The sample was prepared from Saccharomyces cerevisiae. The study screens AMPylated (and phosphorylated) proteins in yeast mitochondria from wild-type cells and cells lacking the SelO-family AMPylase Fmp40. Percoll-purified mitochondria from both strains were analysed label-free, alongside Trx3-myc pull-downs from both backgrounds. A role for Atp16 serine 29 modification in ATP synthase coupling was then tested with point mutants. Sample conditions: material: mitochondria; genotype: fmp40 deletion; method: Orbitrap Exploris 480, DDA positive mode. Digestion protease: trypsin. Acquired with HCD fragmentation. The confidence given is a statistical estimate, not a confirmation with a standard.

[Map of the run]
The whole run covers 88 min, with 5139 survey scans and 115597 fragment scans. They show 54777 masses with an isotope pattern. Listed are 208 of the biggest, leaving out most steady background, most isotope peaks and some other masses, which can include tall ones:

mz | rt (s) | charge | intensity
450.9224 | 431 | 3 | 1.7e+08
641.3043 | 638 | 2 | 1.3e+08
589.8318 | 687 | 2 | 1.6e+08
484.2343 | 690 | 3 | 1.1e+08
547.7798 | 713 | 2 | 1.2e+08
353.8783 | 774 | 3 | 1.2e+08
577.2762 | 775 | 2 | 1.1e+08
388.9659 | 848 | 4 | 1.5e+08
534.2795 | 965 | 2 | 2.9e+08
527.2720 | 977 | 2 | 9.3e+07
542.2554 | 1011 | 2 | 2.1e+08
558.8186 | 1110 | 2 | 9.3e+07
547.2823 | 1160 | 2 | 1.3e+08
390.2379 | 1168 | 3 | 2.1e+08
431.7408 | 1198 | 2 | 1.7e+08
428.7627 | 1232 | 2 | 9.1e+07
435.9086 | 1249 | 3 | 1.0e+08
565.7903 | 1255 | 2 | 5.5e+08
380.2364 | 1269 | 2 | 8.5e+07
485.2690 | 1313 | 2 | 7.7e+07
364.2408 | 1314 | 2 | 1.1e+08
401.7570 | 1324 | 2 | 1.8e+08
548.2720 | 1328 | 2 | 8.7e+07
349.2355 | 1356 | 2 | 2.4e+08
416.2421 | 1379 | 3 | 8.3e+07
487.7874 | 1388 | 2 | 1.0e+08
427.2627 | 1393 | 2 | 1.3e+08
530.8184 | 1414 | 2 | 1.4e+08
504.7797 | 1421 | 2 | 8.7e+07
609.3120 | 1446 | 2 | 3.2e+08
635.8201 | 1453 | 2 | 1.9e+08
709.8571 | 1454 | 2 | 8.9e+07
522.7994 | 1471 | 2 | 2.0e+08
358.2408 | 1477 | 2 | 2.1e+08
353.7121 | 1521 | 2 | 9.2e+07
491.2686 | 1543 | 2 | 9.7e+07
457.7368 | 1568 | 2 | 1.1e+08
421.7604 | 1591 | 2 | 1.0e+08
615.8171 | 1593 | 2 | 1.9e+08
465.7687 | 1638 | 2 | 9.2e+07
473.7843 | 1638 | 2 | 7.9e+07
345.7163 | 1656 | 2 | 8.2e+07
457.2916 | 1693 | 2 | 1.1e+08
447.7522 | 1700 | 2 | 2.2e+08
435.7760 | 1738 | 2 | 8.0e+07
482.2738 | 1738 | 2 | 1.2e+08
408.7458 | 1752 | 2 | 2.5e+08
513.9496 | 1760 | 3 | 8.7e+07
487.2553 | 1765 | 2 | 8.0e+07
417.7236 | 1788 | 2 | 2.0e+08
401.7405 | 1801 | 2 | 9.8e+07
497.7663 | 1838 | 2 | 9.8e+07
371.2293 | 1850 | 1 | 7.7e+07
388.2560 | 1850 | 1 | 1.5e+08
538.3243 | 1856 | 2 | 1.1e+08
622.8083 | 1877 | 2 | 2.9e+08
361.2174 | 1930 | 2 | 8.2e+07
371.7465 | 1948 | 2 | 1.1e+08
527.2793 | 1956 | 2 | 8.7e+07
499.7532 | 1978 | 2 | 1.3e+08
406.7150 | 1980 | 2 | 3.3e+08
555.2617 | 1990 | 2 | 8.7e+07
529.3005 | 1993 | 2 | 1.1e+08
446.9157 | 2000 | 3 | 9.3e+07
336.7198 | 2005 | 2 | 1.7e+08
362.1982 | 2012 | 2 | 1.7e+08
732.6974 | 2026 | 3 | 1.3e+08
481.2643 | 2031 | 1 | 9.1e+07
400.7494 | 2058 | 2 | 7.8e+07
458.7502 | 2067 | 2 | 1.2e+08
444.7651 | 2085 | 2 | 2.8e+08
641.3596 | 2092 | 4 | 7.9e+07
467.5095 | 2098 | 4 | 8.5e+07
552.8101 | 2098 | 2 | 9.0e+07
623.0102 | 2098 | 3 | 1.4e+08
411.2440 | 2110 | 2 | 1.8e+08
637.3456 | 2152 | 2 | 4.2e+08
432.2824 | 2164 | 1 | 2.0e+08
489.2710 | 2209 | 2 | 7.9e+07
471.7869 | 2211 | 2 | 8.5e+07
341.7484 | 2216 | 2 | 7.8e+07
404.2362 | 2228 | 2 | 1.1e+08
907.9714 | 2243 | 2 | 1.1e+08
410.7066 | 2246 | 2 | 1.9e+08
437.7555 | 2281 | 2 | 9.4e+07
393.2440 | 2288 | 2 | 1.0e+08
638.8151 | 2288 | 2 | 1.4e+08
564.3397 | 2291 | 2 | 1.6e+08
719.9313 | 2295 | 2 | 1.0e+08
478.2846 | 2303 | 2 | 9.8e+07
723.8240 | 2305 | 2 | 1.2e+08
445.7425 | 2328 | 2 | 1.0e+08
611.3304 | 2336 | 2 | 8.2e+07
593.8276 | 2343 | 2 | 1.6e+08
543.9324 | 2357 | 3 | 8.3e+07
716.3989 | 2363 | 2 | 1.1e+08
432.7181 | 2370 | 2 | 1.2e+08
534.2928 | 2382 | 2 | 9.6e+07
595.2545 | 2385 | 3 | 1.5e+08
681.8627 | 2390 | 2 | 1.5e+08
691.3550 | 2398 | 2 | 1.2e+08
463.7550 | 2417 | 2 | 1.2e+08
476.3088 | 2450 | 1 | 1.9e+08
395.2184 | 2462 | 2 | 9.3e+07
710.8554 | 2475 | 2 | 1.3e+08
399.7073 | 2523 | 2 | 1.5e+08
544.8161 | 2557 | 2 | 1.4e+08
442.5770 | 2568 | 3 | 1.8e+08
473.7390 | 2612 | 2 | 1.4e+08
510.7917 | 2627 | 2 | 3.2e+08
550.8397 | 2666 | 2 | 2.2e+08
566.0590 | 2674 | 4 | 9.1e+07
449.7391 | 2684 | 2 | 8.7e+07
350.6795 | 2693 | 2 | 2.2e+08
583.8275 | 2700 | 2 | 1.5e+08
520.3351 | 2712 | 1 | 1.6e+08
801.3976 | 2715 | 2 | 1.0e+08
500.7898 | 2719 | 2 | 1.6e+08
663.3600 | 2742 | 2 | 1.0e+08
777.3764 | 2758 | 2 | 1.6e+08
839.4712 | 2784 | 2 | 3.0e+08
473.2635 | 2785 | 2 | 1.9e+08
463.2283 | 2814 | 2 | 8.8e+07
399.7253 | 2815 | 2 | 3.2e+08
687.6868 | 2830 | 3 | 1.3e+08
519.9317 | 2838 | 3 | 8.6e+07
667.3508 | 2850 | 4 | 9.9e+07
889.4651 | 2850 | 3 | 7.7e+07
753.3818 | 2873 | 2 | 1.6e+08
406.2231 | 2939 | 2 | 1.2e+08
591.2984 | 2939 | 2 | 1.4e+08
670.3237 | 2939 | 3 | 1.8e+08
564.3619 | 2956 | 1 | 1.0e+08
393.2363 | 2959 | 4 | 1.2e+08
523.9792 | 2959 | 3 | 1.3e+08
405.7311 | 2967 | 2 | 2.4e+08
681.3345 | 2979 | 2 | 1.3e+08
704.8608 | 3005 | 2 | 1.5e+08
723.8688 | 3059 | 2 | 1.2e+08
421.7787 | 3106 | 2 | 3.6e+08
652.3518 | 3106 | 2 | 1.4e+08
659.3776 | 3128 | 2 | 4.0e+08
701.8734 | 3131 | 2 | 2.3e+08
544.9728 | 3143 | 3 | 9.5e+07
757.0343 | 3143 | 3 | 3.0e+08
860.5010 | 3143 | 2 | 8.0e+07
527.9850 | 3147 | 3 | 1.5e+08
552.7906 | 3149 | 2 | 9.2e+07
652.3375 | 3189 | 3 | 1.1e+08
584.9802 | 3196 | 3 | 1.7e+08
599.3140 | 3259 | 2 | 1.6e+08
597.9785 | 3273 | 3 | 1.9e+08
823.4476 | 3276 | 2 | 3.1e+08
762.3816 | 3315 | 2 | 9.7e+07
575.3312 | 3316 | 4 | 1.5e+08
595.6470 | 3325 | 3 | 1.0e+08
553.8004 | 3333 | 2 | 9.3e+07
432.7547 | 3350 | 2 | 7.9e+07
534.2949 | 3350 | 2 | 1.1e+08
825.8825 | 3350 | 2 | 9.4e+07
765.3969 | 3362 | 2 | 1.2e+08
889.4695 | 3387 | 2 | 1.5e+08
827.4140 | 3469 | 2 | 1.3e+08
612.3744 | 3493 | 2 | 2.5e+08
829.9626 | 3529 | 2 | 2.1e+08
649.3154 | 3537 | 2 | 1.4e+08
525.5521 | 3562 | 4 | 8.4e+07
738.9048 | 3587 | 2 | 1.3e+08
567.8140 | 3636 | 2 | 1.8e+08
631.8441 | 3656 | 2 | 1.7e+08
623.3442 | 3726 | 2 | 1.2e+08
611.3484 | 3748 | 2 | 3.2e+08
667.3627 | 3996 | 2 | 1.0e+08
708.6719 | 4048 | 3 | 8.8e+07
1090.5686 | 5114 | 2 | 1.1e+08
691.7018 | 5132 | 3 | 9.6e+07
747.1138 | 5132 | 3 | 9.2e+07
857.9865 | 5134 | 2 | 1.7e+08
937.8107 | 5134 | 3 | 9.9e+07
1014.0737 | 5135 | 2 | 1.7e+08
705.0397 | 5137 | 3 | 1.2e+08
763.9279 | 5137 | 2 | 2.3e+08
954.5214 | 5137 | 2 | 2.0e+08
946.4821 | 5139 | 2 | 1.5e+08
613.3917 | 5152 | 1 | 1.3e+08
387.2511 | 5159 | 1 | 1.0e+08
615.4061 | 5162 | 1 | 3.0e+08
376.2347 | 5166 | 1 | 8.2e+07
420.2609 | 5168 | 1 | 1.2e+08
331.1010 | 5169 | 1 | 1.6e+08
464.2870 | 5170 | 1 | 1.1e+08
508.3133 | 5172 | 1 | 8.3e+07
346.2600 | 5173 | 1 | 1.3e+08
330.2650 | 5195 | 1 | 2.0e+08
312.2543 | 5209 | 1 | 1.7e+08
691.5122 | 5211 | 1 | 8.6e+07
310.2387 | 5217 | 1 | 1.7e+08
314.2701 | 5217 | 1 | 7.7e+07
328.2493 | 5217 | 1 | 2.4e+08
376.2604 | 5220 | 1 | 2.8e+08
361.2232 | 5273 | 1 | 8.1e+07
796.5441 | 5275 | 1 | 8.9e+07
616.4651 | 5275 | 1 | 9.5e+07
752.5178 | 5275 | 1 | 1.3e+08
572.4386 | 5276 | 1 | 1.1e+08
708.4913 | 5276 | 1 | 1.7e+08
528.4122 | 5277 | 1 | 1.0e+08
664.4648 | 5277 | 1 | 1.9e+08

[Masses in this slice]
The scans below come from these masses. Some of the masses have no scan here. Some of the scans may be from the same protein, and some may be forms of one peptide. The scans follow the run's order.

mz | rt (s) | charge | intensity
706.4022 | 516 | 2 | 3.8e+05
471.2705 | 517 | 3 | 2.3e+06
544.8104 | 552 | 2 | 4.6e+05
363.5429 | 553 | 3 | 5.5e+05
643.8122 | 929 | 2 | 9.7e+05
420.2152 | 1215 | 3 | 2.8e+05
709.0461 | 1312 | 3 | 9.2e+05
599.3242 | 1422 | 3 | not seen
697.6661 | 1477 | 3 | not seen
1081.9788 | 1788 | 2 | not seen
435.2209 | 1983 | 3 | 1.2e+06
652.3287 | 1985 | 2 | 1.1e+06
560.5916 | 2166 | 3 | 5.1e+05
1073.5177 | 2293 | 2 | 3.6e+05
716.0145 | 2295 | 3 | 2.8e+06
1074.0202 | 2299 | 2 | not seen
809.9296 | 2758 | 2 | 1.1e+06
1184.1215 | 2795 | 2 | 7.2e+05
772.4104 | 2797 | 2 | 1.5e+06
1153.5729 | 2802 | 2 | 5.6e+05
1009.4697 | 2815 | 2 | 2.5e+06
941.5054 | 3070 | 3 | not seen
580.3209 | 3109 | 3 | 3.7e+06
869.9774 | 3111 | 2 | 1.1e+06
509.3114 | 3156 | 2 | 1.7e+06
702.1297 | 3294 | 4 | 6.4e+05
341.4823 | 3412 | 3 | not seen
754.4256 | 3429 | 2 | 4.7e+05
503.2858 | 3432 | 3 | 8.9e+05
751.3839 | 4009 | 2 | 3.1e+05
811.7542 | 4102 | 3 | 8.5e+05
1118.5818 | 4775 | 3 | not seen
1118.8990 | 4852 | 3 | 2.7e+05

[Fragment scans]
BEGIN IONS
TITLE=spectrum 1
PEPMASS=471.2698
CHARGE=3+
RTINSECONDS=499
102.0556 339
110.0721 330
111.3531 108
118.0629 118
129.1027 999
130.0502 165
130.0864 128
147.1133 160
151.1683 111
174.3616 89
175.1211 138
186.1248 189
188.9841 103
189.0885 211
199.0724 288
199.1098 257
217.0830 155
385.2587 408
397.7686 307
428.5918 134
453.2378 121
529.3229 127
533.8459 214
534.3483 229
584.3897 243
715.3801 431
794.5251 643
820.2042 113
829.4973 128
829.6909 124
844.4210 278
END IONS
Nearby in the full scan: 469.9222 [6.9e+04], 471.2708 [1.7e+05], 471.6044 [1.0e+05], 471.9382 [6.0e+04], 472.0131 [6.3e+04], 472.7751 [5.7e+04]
Candidates:
1) [Acetyl]-SSESGKPIAKPIR: 99%
Protein: Mitochondrial import inner membrane translocase subunit TIM54 (TIM54, P47045)
Labelled peaks:
mz,ion
102.0556,a1
130.0502,b1
175.1211,y1
186.1248,internal GK
189.0885,a2
199.0724,b2-H2O
217.0830,b2
385.2587,y3
397.7686,y7++
533.8459,y10++
534.3483,y10++ M+1
584.3897,y5
794.5251,y7

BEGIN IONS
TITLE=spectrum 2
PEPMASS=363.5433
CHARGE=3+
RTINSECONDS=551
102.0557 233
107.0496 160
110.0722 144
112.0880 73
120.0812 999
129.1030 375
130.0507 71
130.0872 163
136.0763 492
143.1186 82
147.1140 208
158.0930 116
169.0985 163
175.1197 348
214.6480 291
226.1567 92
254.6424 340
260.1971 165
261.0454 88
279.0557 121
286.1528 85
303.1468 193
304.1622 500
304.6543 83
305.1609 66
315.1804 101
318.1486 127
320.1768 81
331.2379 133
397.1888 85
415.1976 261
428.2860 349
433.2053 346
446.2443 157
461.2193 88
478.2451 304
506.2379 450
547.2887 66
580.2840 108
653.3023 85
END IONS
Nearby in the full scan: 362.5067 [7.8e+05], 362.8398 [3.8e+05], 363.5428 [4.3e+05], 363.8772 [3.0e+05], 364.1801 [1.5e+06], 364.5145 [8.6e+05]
Candidates:
1) KPGYTNPALK: 99%
Protein: Mitochondrial import inner membrane translocase subunit TIM54 (TIM54, P47045)
Labelled peaks:
mz,ion
129.1030,y1-H2O
130.0872,y1-NH3
136.0763,imm Y
147.1140,y1
214.6480,y4++
226.1567,b2
260.1971,y2
318.1486,internal PGY
331.2379,y3
428.2860,y4
446.2443,b4
547.2887,b5

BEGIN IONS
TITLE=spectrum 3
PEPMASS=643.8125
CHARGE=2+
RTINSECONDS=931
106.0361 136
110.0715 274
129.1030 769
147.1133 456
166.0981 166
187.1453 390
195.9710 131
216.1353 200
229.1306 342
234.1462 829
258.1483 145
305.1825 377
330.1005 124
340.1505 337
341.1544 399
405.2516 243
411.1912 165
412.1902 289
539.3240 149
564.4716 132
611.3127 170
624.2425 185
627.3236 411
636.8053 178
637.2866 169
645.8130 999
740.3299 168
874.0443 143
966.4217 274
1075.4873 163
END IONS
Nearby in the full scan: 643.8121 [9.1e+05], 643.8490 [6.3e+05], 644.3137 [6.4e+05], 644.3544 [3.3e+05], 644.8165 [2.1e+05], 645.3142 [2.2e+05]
Candidates: unidentified

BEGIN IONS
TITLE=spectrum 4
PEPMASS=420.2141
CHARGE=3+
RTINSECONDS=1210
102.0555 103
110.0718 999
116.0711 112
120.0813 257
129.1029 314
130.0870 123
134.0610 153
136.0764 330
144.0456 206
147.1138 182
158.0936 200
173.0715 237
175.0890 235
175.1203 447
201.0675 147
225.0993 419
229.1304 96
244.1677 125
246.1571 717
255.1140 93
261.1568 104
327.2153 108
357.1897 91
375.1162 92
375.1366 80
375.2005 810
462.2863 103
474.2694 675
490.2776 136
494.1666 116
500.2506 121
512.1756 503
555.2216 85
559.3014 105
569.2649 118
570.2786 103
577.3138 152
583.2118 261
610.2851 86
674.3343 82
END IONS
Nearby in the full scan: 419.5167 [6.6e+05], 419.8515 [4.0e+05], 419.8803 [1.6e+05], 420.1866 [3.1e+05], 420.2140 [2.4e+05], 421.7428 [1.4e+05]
Candidates:
1) RIGYSASDFNK picked at isotope +1: 95%
Protein: Folylpolyglutamate synthase (MET7, Q08645)
Labelled peaks:
mz,ion
120.0813,imm F
129.1029,y1-H2O
130.0870,y1-NH3
136.0764,imm Y
147.1138,y1
261.1568,y2
327.2153,b3
462.2863,a4
490.2776,b4
559.3014,b5-H2O
577.3138,b5
610.2851,y5

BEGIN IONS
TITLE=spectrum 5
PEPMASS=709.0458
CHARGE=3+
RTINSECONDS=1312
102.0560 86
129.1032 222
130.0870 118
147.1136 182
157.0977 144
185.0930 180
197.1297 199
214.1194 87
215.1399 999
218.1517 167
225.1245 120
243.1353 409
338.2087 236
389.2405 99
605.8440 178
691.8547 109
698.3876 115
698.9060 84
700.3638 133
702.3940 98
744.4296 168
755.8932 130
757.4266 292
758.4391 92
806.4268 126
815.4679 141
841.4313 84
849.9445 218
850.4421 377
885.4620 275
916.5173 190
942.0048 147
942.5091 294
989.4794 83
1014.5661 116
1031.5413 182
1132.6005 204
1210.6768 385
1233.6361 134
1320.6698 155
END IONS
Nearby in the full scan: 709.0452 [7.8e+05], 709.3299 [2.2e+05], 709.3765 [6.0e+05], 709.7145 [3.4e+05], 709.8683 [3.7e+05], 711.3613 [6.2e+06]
Candidates:
1) EILASTDGQPVKEPNQTVAK: 99%
Protein: Mitochondrial import inner membrane translocase subunit TIM54 (TIM54, P47045)
Labelled peaks:
mz,ion
102.0560,a1
129.1032,y1-H2O
130.0870,y1-NH3
147.1136,y1
197.1297,internal PV
215.1399,a2
218.1517,y2
225.1245,b2-H2O
243.1353,b2
338.2087,b3-H2O
605.8440,y11++
698.3876,y13++
757.4266,y7
806.4268,y15++
841.4313,y16-NH3++
849.9445,y16++
850.4421,y16++ M+1
885.4620,y17++
942.0048,y18++
942.5091,y18++ M+1
1014.5661,y9
1210.6768,y11

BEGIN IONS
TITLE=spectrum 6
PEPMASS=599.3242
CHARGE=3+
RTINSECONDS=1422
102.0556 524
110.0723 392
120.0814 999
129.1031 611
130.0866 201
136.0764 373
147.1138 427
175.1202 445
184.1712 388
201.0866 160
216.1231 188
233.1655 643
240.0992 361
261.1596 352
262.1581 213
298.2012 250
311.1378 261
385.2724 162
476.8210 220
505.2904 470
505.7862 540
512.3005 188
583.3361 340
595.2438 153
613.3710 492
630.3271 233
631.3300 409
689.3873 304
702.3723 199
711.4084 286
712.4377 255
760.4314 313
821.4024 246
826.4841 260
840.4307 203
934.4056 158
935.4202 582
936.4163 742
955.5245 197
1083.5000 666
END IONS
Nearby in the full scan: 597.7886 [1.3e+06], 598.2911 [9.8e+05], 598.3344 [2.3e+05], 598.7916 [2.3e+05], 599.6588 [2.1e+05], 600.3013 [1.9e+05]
Candidates:
1) RLLTEVNEEQASHLR picked at isotope +1: 99%
Protein: Protein SSO1 (SSO1, P32867)
Labelled peaks:
mz,ion
102.0556,imm E
110.0723,imm H
175.1202,y1
512.3005,y4
583.3361,y5
613.3710,b5
712.4377,b6
826.4841,b7
840.4307,y7
955.5245,b8

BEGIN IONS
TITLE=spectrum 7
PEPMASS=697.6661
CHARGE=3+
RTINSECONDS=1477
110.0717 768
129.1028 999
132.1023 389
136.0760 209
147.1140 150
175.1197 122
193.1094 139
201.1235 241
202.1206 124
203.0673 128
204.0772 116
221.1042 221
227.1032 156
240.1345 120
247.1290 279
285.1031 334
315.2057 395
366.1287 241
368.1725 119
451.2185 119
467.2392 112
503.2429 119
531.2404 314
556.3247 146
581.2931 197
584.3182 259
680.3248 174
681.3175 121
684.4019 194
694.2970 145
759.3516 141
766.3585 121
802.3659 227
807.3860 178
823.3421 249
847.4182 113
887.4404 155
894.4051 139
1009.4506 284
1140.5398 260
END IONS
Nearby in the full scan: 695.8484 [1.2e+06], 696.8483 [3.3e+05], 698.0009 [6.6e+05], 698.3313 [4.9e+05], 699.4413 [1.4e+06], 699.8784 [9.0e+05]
Candidates:
1) HM[Oxidation]FVYEKPPKEEPESDI: 99%
Protein: Mitochondrial import inner membrane translocase subunit TIM54 (TIM54, P47045)
Labelled peaks:
mz,ion
110.0717,imm H
132.1023,y1
136.0760,imm Y
221.1042,b2-CH4SO
247.1290,y2
285.1031,b2
368.1725,b3-CH4SO
467.2392,b4-CH4SO
503.2429,a4
531.2404,b4
581.2931,internal PPKEE
694.2970,b5
766.3585,b12++
823.3421,b6
887.4404,b7-CH4SO
1140.5398,y10

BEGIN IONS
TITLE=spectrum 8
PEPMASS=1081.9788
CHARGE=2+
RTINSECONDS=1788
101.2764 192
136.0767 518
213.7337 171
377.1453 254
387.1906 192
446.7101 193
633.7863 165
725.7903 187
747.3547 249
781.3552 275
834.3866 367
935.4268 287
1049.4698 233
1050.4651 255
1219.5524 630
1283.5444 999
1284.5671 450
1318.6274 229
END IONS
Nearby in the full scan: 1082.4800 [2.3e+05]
Candidates:
1) SGSYSADLVSM[Oxidation]NTSQEDVEK: 90%
Protein: Folylpolyglutamate synthase (MET7, Q08645)
Labelled peaks:
mz,ion
136.0767,imm Y
377.1453,b4-H2O
387.1906,internal SADL
747.3547,y6
834.3866,y7
935.4268,y8
1049.4698,y9
1050.4651,y9 M+1
1219.5524,y11-CH4SO
1283.5444,y11

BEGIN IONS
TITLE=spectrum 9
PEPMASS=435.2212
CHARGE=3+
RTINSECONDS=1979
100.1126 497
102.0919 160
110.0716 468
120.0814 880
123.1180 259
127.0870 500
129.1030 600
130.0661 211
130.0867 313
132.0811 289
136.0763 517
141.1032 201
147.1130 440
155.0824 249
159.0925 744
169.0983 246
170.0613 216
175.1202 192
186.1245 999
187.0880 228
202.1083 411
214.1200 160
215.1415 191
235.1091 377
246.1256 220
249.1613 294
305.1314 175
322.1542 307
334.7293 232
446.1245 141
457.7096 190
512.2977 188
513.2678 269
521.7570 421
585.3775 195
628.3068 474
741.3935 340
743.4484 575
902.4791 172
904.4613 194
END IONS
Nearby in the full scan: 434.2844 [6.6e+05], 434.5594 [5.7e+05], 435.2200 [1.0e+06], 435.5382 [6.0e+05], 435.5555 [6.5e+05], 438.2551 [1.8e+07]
Candidates:
1) NVWYIDGAHTK: 99%
Protein: Folylpolyglutamate synthase (MET7, Q08645)
Labelled peaks:
mz,ion
110.0716,imm H
129.1030,y1-H2O
130.0867,y1-NH3
136.0763,imm Y
147.1130,y1
159.0925,imm W
186.1245,a2
214.1200,b2
628.3068,y6
741.3935,y7
904.4613,y8

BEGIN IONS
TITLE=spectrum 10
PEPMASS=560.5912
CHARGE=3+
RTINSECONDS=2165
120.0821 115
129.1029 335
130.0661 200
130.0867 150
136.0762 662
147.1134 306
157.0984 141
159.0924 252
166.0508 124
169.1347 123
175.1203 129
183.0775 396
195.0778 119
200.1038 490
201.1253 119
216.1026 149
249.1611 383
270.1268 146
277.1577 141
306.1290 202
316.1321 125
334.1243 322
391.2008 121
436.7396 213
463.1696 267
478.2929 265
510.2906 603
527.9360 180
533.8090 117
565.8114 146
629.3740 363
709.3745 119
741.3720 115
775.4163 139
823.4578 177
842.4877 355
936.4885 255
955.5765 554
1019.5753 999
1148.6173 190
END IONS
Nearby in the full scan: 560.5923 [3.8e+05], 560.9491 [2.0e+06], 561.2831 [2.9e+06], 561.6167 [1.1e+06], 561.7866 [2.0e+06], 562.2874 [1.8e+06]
Candidates:
1) NTM[Oxidation]TLLEM[Oxidation]HEWSR: 60%
2) another sequence or form: 40%
Protein: Folylpolyglutamate synthase (MET7, Q08645), if the peptide is right
Labelled peaks:
mz,ion
159.0924,imm W
175.1203,y1
216.1026,y3-NH3++

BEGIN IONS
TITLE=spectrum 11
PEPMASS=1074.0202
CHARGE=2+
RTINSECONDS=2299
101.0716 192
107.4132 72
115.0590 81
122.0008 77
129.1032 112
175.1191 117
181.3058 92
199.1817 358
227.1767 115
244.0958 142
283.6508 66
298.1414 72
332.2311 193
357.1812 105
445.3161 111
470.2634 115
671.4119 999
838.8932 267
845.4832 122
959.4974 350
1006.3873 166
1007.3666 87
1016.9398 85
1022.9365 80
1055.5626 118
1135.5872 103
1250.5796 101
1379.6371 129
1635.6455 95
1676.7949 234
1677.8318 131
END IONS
Candidates:
1) IIQDPAEEDDSFDPEIGKK picked at isotope +1: 90%
Protein: Mitochondrial import inner membrane translocase subunit TIM54 (TIM54, P47045)
Labelled peaks:
mz,ion
101.0716,imm Q
129.1032,y1-H2O
199.1817,a2
227.1767,b2
244.0958,internal QD
298.1414,internal PAE
332.2311,y3
357.1812,internal IQD
445.3161,y4
470.2634,b4
671.4119,y6
838.8932,y15++
1379.6371,y12

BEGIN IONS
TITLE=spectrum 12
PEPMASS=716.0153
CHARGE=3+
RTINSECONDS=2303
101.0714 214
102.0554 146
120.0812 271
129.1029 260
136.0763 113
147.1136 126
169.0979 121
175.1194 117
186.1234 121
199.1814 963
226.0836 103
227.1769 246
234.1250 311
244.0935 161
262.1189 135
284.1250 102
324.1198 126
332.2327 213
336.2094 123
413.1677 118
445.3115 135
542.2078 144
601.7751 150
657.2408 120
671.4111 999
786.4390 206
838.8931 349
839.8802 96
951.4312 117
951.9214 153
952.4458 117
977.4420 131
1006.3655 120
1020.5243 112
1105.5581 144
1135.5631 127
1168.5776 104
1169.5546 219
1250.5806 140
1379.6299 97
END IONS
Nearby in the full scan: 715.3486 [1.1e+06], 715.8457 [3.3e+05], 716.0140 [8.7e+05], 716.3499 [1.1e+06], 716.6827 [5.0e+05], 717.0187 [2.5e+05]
Candidates:
1) IIQDPAEEDDSFDPEIGKK: 99%
Protein: Mitochondrial import inner membrane translocase subunit TIM54 (TIM54, P47045)
Labelled peaks:
mz,ion
101.0714,imm Q
102.0554,imm E
120.0812,imm F
129.1029,y1-H2O
147.1136,y1
169.0979,internal PA
186.1234,internal GK
199.1814,a2
227.1769,b2
244.0935,internal QD
284.1250,internal DPA
332.2327,y3
336.2094,y6++
413.1677,internal DPAE
445.3115,y4
542.2078,internal PAEED
657.2408,internal PAEEDD
671.4111,y6
786.4390,y7
838.8931,y15++
951.4312,y17-H2O++
951.9214,y17-NH3++
1020.5243,y9
1135.5631,y10
1250.5806,y11
1379.6299,y12

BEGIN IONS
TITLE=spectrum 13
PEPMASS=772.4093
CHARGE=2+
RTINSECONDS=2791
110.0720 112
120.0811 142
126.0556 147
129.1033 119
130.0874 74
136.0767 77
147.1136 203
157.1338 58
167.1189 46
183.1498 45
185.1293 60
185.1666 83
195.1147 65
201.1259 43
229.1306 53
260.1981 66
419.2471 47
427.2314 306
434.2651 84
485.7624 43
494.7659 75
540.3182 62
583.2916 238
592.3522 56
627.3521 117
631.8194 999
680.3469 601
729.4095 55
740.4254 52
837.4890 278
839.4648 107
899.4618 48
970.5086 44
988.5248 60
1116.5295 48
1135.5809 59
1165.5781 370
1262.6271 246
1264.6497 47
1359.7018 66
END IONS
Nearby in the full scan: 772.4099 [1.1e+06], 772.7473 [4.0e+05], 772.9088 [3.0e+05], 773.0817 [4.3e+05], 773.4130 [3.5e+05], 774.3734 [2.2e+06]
Candidates:
1) IAPPPNDYLESSLK: 99%
Protein: Mitochondrial import inner membrane translocase subunit TIM54 (TIM54, P47045)
Labelled peaks:
mz,ion
129.1033,y1-H2O
130.0874,y1-NH3
136.0767,imm Y
147.1136,y1
157.1338,a2
167.1189,b2-H2O
185.1293,b2
195.1147,internal PP
201.1259,internal SL
260.1981,y2
434.2651,y4
583.2916,y10++
631.8194,y11++
680.3469,y12++
1165.5781,y10
1262.6271,y11

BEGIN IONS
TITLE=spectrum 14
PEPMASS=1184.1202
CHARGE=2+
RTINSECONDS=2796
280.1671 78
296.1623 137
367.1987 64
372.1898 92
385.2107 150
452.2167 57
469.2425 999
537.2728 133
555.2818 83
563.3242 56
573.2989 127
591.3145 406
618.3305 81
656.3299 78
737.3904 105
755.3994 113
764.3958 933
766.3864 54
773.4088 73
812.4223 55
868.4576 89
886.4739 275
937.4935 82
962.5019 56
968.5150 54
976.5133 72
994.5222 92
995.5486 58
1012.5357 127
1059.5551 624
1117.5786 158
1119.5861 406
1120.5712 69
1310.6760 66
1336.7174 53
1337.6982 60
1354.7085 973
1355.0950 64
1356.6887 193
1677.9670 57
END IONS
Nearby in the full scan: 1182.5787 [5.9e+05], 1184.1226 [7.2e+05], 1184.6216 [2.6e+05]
Candidates: not identified

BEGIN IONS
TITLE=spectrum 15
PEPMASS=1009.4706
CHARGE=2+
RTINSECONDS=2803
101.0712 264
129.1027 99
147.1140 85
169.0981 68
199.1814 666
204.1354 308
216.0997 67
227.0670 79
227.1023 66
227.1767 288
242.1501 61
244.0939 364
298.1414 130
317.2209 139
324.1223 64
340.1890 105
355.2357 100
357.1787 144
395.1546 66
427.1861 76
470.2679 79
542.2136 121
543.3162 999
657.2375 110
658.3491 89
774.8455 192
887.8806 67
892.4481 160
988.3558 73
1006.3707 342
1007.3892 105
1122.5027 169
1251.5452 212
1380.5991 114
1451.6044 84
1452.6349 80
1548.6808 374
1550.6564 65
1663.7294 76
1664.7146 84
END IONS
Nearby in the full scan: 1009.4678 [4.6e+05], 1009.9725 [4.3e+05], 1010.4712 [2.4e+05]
Against scan 12, the neutral mass is about 128.10 Da lighter. Shared peaks include scan 12's b2 and y1. Shifted by that mass: scan 12's y3 to 204.1354 (y2 here), y4 to 317.2209 (y3 here), y6 to 543.3162 (y5 here), y7 to 658.3491 (y6 here), y11 to 1122.5027 (y10 here).
Candidates:
1) IIQDPAEEDDSFDPEIGK: 99%
Protein: Mitochondrial import inner membrane translocase subunit TIM54 (TIM54, P47045)
Labelled peaks:
mz,ion
101.0712,imm Q
129.1027,y1-H2O
147.1140,y1
169.0981,internal PA
199.1814,a2
204.1354,y2
216.0997,internal QD-CO
227.1023,internal PE
227.1767,b2
242.1501,internal IQ
244.0939,internal QD
298.1414,internal PAE
317.2209,y3
340.1890,internal PEI
355.2357,b3
357.1787,internal IQD
427.1861,internal PAEE
470.2679,b4
542.2136,internal PAEED
543.3162,y5
657.2375,internal PAEEDD
658.3491,y6
774.8455,y14++
887.8806,y16-NH3++
892.4481,y8
1122.5027,y10
1251.5452,y11
1380.5991,y12
1548.6808,y14

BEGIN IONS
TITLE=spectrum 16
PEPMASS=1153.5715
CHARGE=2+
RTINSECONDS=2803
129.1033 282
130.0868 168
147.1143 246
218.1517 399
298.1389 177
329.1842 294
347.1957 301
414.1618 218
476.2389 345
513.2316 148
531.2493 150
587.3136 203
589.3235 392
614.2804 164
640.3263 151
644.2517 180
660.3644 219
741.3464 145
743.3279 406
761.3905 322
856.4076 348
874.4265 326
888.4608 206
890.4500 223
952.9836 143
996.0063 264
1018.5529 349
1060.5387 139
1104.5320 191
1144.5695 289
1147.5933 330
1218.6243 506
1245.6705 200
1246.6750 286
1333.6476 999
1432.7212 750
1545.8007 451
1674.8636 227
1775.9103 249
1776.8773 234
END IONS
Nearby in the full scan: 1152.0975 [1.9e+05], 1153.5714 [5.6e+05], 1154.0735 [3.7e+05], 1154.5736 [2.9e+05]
Candidates:
1) VSESGATELVDAEKETALEEAK: 99%
Protein: Mitochondrial import inner membrane translocase subunit TIM54 (TIM54, P47045)
Labelled peaks:
mz,ion
129.1033,y1-H2O
130.0868,y1-NH3
147.1143,y1
218.1517,y2
298.1389,b3-H2O
329.1842,y3-H2O
347.1957,y3
476.2389,y4
513.2316,b6-H2O
531.2493,b6
589.3235,y5
614.2804,b7-H2O
660.3644,y6
743.3279,b8-H2O
856.4076,b9-H2O
874.4265,b9
888.4608,y16++
890.4500,y8
996.0063,y19++
1018.5529,y9
1060.5387,y20++
1144.5695,p-H2O++
1147.5933,y10
1218.6243,y11
1333.6476,y12
1432.7212,y13
1545.8007,y14
1674.8636,y15
1775.9103,y16

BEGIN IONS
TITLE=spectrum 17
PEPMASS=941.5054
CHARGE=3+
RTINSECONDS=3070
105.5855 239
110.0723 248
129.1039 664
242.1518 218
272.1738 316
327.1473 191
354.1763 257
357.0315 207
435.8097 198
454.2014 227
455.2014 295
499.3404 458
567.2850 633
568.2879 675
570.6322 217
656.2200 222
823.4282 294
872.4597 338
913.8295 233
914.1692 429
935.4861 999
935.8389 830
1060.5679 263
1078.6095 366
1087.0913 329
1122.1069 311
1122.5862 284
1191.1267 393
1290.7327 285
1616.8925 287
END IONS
Candidates:
1) QILSHATDLVKPLAEESM[Oxidation]EVDKVPR picked at isotope +1: 60%
2) another sequence or form: 40%
Protein: Mitochondrial import inner membrane translocase subunit TIM54 (TIM54, P47045), if the peptide is right
Labelled peaks:
mz,ion
110.0723,imm H
242.1518,b2
272.1738,y2
499.3404,y4
872.4597,y15++

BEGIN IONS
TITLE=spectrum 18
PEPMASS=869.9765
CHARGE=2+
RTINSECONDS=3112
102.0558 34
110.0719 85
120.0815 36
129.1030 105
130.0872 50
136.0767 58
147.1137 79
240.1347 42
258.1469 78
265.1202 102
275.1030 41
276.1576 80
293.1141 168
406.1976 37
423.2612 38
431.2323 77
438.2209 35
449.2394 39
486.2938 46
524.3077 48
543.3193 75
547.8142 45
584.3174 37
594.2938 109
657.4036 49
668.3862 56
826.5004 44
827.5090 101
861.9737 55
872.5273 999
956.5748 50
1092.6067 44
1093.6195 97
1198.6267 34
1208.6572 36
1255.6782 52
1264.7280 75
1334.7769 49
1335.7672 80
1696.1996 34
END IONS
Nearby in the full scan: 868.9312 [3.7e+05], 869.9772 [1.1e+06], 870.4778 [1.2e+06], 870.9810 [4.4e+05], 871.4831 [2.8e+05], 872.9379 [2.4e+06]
Candidates:
1) EYIAGIHEGLLGPIEK: 99%
Protein: Mitochondrial import inner membrane translocase subunit TIM54 (TIM54, P47045)
Labelled peaks:
mz,ion
102.0558,a1
110.0719,imm H
129.1030,y1-H2O
130.0872,y1-NH3
136.0767,imm Y
147.1137,y1
258.1469,y2-H2O
265.1202,a2
275.1030,b2-H2O
276.1576,y2
293.1141,b2
406.1976,b3
486.2938,y4
543.3193,y5
826.5004,y8
1092.6067,y10

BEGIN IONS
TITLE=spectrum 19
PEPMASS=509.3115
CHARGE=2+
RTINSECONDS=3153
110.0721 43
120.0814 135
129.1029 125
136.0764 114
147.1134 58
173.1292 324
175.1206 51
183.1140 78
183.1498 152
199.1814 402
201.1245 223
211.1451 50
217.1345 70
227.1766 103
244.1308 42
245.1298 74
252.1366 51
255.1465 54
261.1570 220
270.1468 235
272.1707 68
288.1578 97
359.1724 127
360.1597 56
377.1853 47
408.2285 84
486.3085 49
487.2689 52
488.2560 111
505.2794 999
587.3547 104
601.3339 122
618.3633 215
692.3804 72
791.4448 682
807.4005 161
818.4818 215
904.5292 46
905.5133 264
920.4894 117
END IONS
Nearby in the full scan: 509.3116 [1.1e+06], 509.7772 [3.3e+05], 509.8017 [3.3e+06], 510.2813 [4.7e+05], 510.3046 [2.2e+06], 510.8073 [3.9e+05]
Candidates:
1) LIGFTTIPR: 99%
Protein: Mitochondrial import inner membrane translocase subunit TIM54 (TIM54, P47045)
Labelled peaks:
mz,ion
120.0814,imm F
175.1206,y1
199.1814,a2
227.1766,b2
255.1465,y2-NH3
272.1707,y2
486.3085,y4
587.3547,y5
791.4448,y7
904.5292,y8

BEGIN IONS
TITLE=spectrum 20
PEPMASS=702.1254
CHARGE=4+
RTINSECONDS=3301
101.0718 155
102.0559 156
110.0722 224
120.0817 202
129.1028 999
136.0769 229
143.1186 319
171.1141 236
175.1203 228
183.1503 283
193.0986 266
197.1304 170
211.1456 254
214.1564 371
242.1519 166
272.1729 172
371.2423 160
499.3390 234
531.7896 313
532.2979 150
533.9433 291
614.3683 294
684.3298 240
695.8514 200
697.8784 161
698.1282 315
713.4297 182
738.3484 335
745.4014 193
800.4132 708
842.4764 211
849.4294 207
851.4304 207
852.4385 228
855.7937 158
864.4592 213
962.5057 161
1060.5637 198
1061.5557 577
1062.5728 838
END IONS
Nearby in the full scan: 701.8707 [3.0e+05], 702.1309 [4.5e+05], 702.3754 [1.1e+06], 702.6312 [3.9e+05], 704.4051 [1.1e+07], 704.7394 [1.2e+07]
Candidates:
1) QILSHATDLVKPLAEESMEVDKVPR: 90%
Protein: Mitochondrial import inner membrane translocase subunit TIM54 (TIM54, P47045)
Labelled peaks:
mz,ion
101.0718,a1
102.0559,imm E
110.0722,imm H
175.1203,y1
183.1503,internal PL-CO
197.1304,internal VP
211.1456,internal PL
214.1564,a2
242.1519,b2
272.1729,y2
371.2423,y3
499.3390,y4
533.9433,y14+++
614.3683,y5
697.8784,p-NH3++++
698.1282,p-NH3++++ M+1
713.4297,y6
800.4132,y14++
842.4764,y7
864.4592,y15++
962.5057,b9-NH3
1060.5637,y9

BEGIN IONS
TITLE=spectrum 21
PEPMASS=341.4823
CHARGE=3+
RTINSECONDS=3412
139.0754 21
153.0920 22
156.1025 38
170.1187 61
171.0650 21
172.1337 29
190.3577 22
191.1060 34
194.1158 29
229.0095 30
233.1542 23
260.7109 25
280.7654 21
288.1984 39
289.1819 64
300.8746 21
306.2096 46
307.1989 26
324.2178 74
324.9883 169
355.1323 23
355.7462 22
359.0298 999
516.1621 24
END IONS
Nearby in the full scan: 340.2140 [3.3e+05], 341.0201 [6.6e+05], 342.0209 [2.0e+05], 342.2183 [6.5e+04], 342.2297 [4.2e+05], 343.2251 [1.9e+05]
Candidates: unidentified

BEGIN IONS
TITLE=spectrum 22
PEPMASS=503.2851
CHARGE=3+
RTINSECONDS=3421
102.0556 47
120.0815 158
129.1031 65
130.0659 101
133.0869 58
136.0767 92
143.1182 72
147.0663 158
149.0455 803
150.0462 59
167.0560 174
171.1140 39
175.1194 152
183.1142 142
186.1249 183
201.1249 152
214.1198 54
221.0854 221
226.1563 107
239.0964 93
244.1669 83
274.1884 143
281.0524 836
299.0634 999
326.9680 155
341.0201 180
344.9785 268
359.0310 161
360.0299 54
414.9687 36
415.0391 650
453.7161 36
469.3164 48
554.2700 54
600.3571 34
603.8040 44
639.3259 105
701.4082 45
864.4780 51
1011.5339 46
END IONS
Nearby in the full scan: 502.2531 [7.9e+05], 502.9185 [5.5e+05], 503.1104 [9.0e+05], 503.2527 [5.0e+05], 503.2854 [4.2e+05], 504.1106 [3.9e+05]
Candidates:
1) NVIGIFYTMPKPK: 90%
Protein: Mitochondrial import inner membrane translocase subunit TIM54 (TIM54, P47045)
Labelled peaks:
mz,ion
120.0815,imm F
129.1031,y1-H2O
136.0767,imm Y
186.1249,a2
214.1198,b2
226.1563,y2-H2O
244.1669,y2
469.3164,y4
600.3571,y5
701.4082,y6
864.4780,y7
1011.5339,y8

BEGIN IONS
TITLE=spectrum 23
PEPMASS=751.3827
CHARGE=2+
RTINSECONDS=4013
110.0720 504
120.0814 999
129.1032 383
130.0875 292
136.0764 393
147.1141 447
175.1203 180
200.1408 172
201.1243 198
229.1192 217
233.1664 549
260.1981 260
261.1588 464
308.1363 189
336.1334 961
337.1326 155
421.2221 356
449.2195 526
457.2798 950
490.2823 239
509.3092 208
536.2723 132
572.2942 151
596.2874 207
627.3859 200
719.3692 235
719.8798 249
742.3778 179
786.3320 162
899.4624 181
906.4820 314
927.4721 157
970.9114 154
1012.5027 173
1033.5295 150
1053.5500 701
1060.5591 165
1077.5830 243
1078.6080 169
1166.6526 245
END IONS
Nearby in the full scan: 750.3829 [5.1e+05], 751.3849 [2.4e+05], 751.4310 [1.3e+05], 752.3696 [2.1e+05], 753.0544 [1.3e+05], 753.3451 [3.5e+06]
Candidates:
1) [Gln->pyro-Glu]-QSHLFSSLETELK: 99%
Protein: Uncharacterized protein YLR283W, mitochondrial (YLR283W, Q05867)
Labelled peaks:
mz,ion
110.0720,imm H
120.0814,imm F
129.1032,y1-H2O
130.0875,y1-NH3
147.1141,y1
201.1243,internal SL
260.1981,y2
308.1363,a3
336.1334,b3
421.2221,a4
449.2195,b4
490.2823,y4
596.2874,b5
742.3778,p-H2O++
906.4820,y8
1053.5500,y9
1166.6526,y10

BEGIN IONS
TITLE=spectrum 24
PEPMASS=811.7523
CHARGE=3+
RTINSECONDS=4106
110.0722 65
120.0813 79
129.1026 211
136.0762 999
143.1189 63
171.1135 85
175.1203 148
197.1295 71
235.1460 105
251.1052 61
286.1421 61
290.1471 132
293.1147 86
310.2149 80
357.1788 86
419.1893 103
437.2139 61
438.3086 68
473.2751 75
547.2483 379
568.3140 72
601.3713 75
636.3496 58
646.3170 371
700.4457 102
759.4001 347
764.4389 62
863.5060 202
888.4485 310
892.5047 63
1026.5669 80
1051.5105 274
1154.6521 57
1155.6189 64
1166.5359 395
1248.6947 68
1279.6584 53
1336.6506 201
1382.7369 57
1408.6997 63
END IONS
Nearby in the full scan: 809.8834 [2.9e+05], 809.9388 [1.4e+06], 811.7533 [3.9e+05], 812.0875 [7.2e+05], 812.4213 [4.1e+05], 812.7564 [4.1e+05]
Candidates:
1) YVKPVLYYAGLDYELVQEDR: 99%
Protein: Mitochondrial import inner membrane translocase subunit TIM54 (TIM54, P47045)
Labelled peaks:
mz,ion
136.0762,imm Y
143.1189,internal GL-CO
171.1135,internal GL
175.1203,y1
197.1295,internal PV
235.1460,a2
286.1421,internal GLD
290.1471,y2
293.1147,internal YE
310.2149,internal PVL
357.1788,internal VQE
419.1893,y3
438.3086,internal KPVL
473.2751,internal PVLY
547.2483,y4
646.3170,y5
700.4457,b6
759.4001,y6
863.5060,b7
888.4485,y7
1026.5669,b8
1051.5105,y8
1166.5359,y9
1336.6506,y11
1382.7369,b12

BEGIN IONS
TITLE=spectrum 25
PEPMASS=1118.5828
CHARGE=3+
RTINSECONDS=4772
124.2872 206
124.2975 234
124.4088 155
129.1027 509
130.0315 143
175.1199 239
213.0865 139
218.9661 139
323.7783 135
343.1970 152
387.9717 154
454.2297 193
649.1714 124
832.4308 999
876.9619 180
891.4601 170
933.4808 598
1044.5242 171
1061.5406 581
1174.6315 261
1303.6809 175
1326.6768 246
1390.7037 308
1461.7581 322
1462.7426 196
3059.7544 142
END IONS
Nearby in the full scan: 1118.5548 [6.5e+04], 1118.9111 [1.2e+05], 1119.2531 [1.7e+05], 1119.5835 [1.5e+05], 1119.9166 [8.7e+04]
Candidates:
1) FLKPFISSDQYPDLQIASELQTPNGEFIR: 90%
Protein: Mitochondrial import inner membrane translocase subunit TIM54 (TIM54, P47045)
Labelled peaks:
mz,ion
175.1199,y1
213.0865,internal PD
343.1970,internal LQT
454.2297,internal PDLQ
832.4308,y7
933.4808,y8
1044.5242,y9-NH3
1061.5406,y9
1174.6315,y10
1303.6809,y11
1326.6768,b11
1390.7037,y12
1461.7581,y13

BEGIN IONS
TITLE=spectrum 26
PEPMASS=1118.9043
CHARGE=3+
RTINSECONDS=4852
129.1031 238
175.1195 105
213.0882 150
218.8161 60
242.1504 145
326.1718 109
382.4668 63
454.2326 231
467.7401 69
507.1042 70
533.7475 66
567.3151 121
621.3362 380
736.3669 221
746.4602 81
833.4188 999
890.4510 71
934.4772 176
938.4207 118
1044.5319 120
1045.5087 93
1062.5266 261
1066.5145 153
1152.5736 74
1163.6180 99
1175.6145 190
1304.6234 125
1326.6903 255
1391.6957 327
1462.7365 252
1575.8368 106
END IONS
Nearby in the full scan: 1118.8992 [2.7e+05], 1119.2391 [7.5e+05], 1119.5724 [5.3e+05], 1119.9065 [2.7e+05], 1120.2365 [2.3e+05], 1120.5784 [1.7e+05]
Against scan 25, the neutral mass is about 0.96 Da heavier. Recurring here: scan 25's b11 and y1. Moved by the same mass: that scan's y9 to 1062.5266, y10 to 1175.6145, y11 to 1304.6234, y12 to 1391.6957, y13 to 1462.7365.
Candidates:
1) FLKPFISSDQYPDLQIASELQTPN[Deamidated]GEFIR: 98%
Protein: Mitochondrial import inner membrane translocase subunit TIM54 (TIM54, P47045)
Labelled peaks:
mz,ion
175.1195,y1
213.0882,internal PD
242.1504,internal LQ
326.1718,internal PDL
454.2326,internal PDLQ
467.7401,y8++
567.3151,internal PDLQI
621.3362,y5
736.3669,y6
746.4602,b6
833.4188,y7
890.4510,b15++
934.4772,y8
1044.5319,y9-H2O
1045.5087,y9-NH3
1062.5266,y9
1163.6180,b10
1175.6145,y10
1304.6234,y11
1326.6903,b11
1391.6957,y12
1462.7365,y13
1575.8368,y14

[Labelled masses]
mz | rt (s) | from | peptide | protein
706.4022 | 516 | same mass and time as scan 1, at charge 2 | [Acetyl]-SSESGKPIAKPIR | TIM54
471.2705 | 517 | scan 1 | [Acetyl]-SSESGKPIAKPIR | TIM54
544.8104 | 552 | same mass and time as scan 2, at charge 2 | KPGYTNPALK | TIM54
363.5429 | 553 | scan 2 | KPGYTNPALK | TIM54
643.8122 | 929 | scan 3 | unknown | -
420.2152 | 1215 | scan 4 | RIGYSASDFNK picked at isotope +1 | MET7
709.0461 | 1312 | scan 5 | EILASTDGQPVKEPNQTVAK | TIM54
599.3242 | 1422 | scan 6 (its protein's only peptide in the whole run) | RLLTEVNEEQASHLR picked at isotope +1 | SSO1 (rests on one peptide)
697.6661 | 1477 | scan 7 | HM[Oxidation]FVYEKPPKEEPESDI | TIM54
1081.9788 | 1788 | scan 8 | SGSYSADLVSM[Oxidation]NTSQEDVEK | MET7
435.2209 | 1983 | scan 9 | NVWYIDGAHTK | MET7
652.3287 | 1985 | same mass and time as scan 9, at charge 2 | NVWYIDGAHTK | MET7
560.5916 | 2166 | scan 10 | NTM[Oxidation]TLLEM[Oxidation]HEWSR (uncertain) | MET7, if the peptide is right
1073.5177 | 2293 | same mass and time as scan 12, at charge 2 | IIQDPAEEDDSFDPEIGKK | TIM54
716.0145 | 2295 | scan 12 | IIQDPAEEDDSFDPEIGKK | TIM54
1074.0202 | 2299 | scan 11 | IIQDPAEEDDSFDPEIGKK picked at isotope +1 | TIM54
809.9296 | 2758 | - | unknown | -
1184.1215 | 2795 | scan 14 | unknown | -
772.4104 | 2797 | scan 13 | IAPPPNDYLESSLK | TIM54
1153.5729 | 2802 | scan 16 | VSESGATELVDAEKETALEEAK | TIM54
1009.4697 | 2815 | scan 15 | IIQDPAEEDDSFDPEIGK | TIM54
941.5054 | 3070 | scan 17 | QILSHATDLVKPLAEESM[Oxidation]EVDKVPR picked at isotope +1 (uncertain) | TIM54, if the peptide is right
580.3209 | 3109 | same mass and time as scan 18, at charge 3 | EYIAGIHEGLLGPIEK | TIM54
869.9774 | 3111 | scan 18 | EYIAGIHEGLLGPIEK | TIM54
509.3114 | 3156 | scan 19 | LIGFTTIPR | TIM54
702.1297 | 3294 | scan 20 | QILSHATDLVKPLAEESMEVDKVPR | TIM54
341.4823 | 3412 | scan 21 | unknown | -
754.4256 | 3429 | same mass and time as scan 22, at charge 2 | NVIGIFYTMPKPK | TIM54
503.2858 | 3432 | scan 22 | NVIGIFYTMPKPK | TIM54
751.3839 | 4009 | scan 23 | [Gln->pyro-Glu]-QSHLFSSLETELK | YLR283W
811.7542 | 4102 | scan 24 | YVKPVLYYAGLDYELVQEDR | TIM54
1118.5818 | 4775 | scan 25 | FLKPFISSDQYPDLQIASELQTPNGEFIR | TIM54
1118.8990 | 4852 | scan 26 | FLKPFISSDQYPDLQIASELQTPN[Deamidated]GEFIR | TIM54

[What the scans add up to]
- Scans 1, 2, 5, 7, 11, 12, 13, 15, 16, 18, 19, 20, 22, 24, 25 and 26: 14 peptides of Mitochondrial import inner membrane translocase subunit TIM54 (TIM54, P47045). These scans cover residues 2-24, 61-85, 91-104, 109-128, 146-165, 183-201, 210-222, 250-265, 289-310, 329-357, 379-387 and 462-478 of its 478 residues. Scan 17 may belong here too.
- Scans 4, 8 and 9: 3 peptides of Folylpolyglutamate synthase (MET7, Q08645). These scans cover residues 109-119, 391-401 and 463-482 of its 548 residues. Scan 10 may belong here too.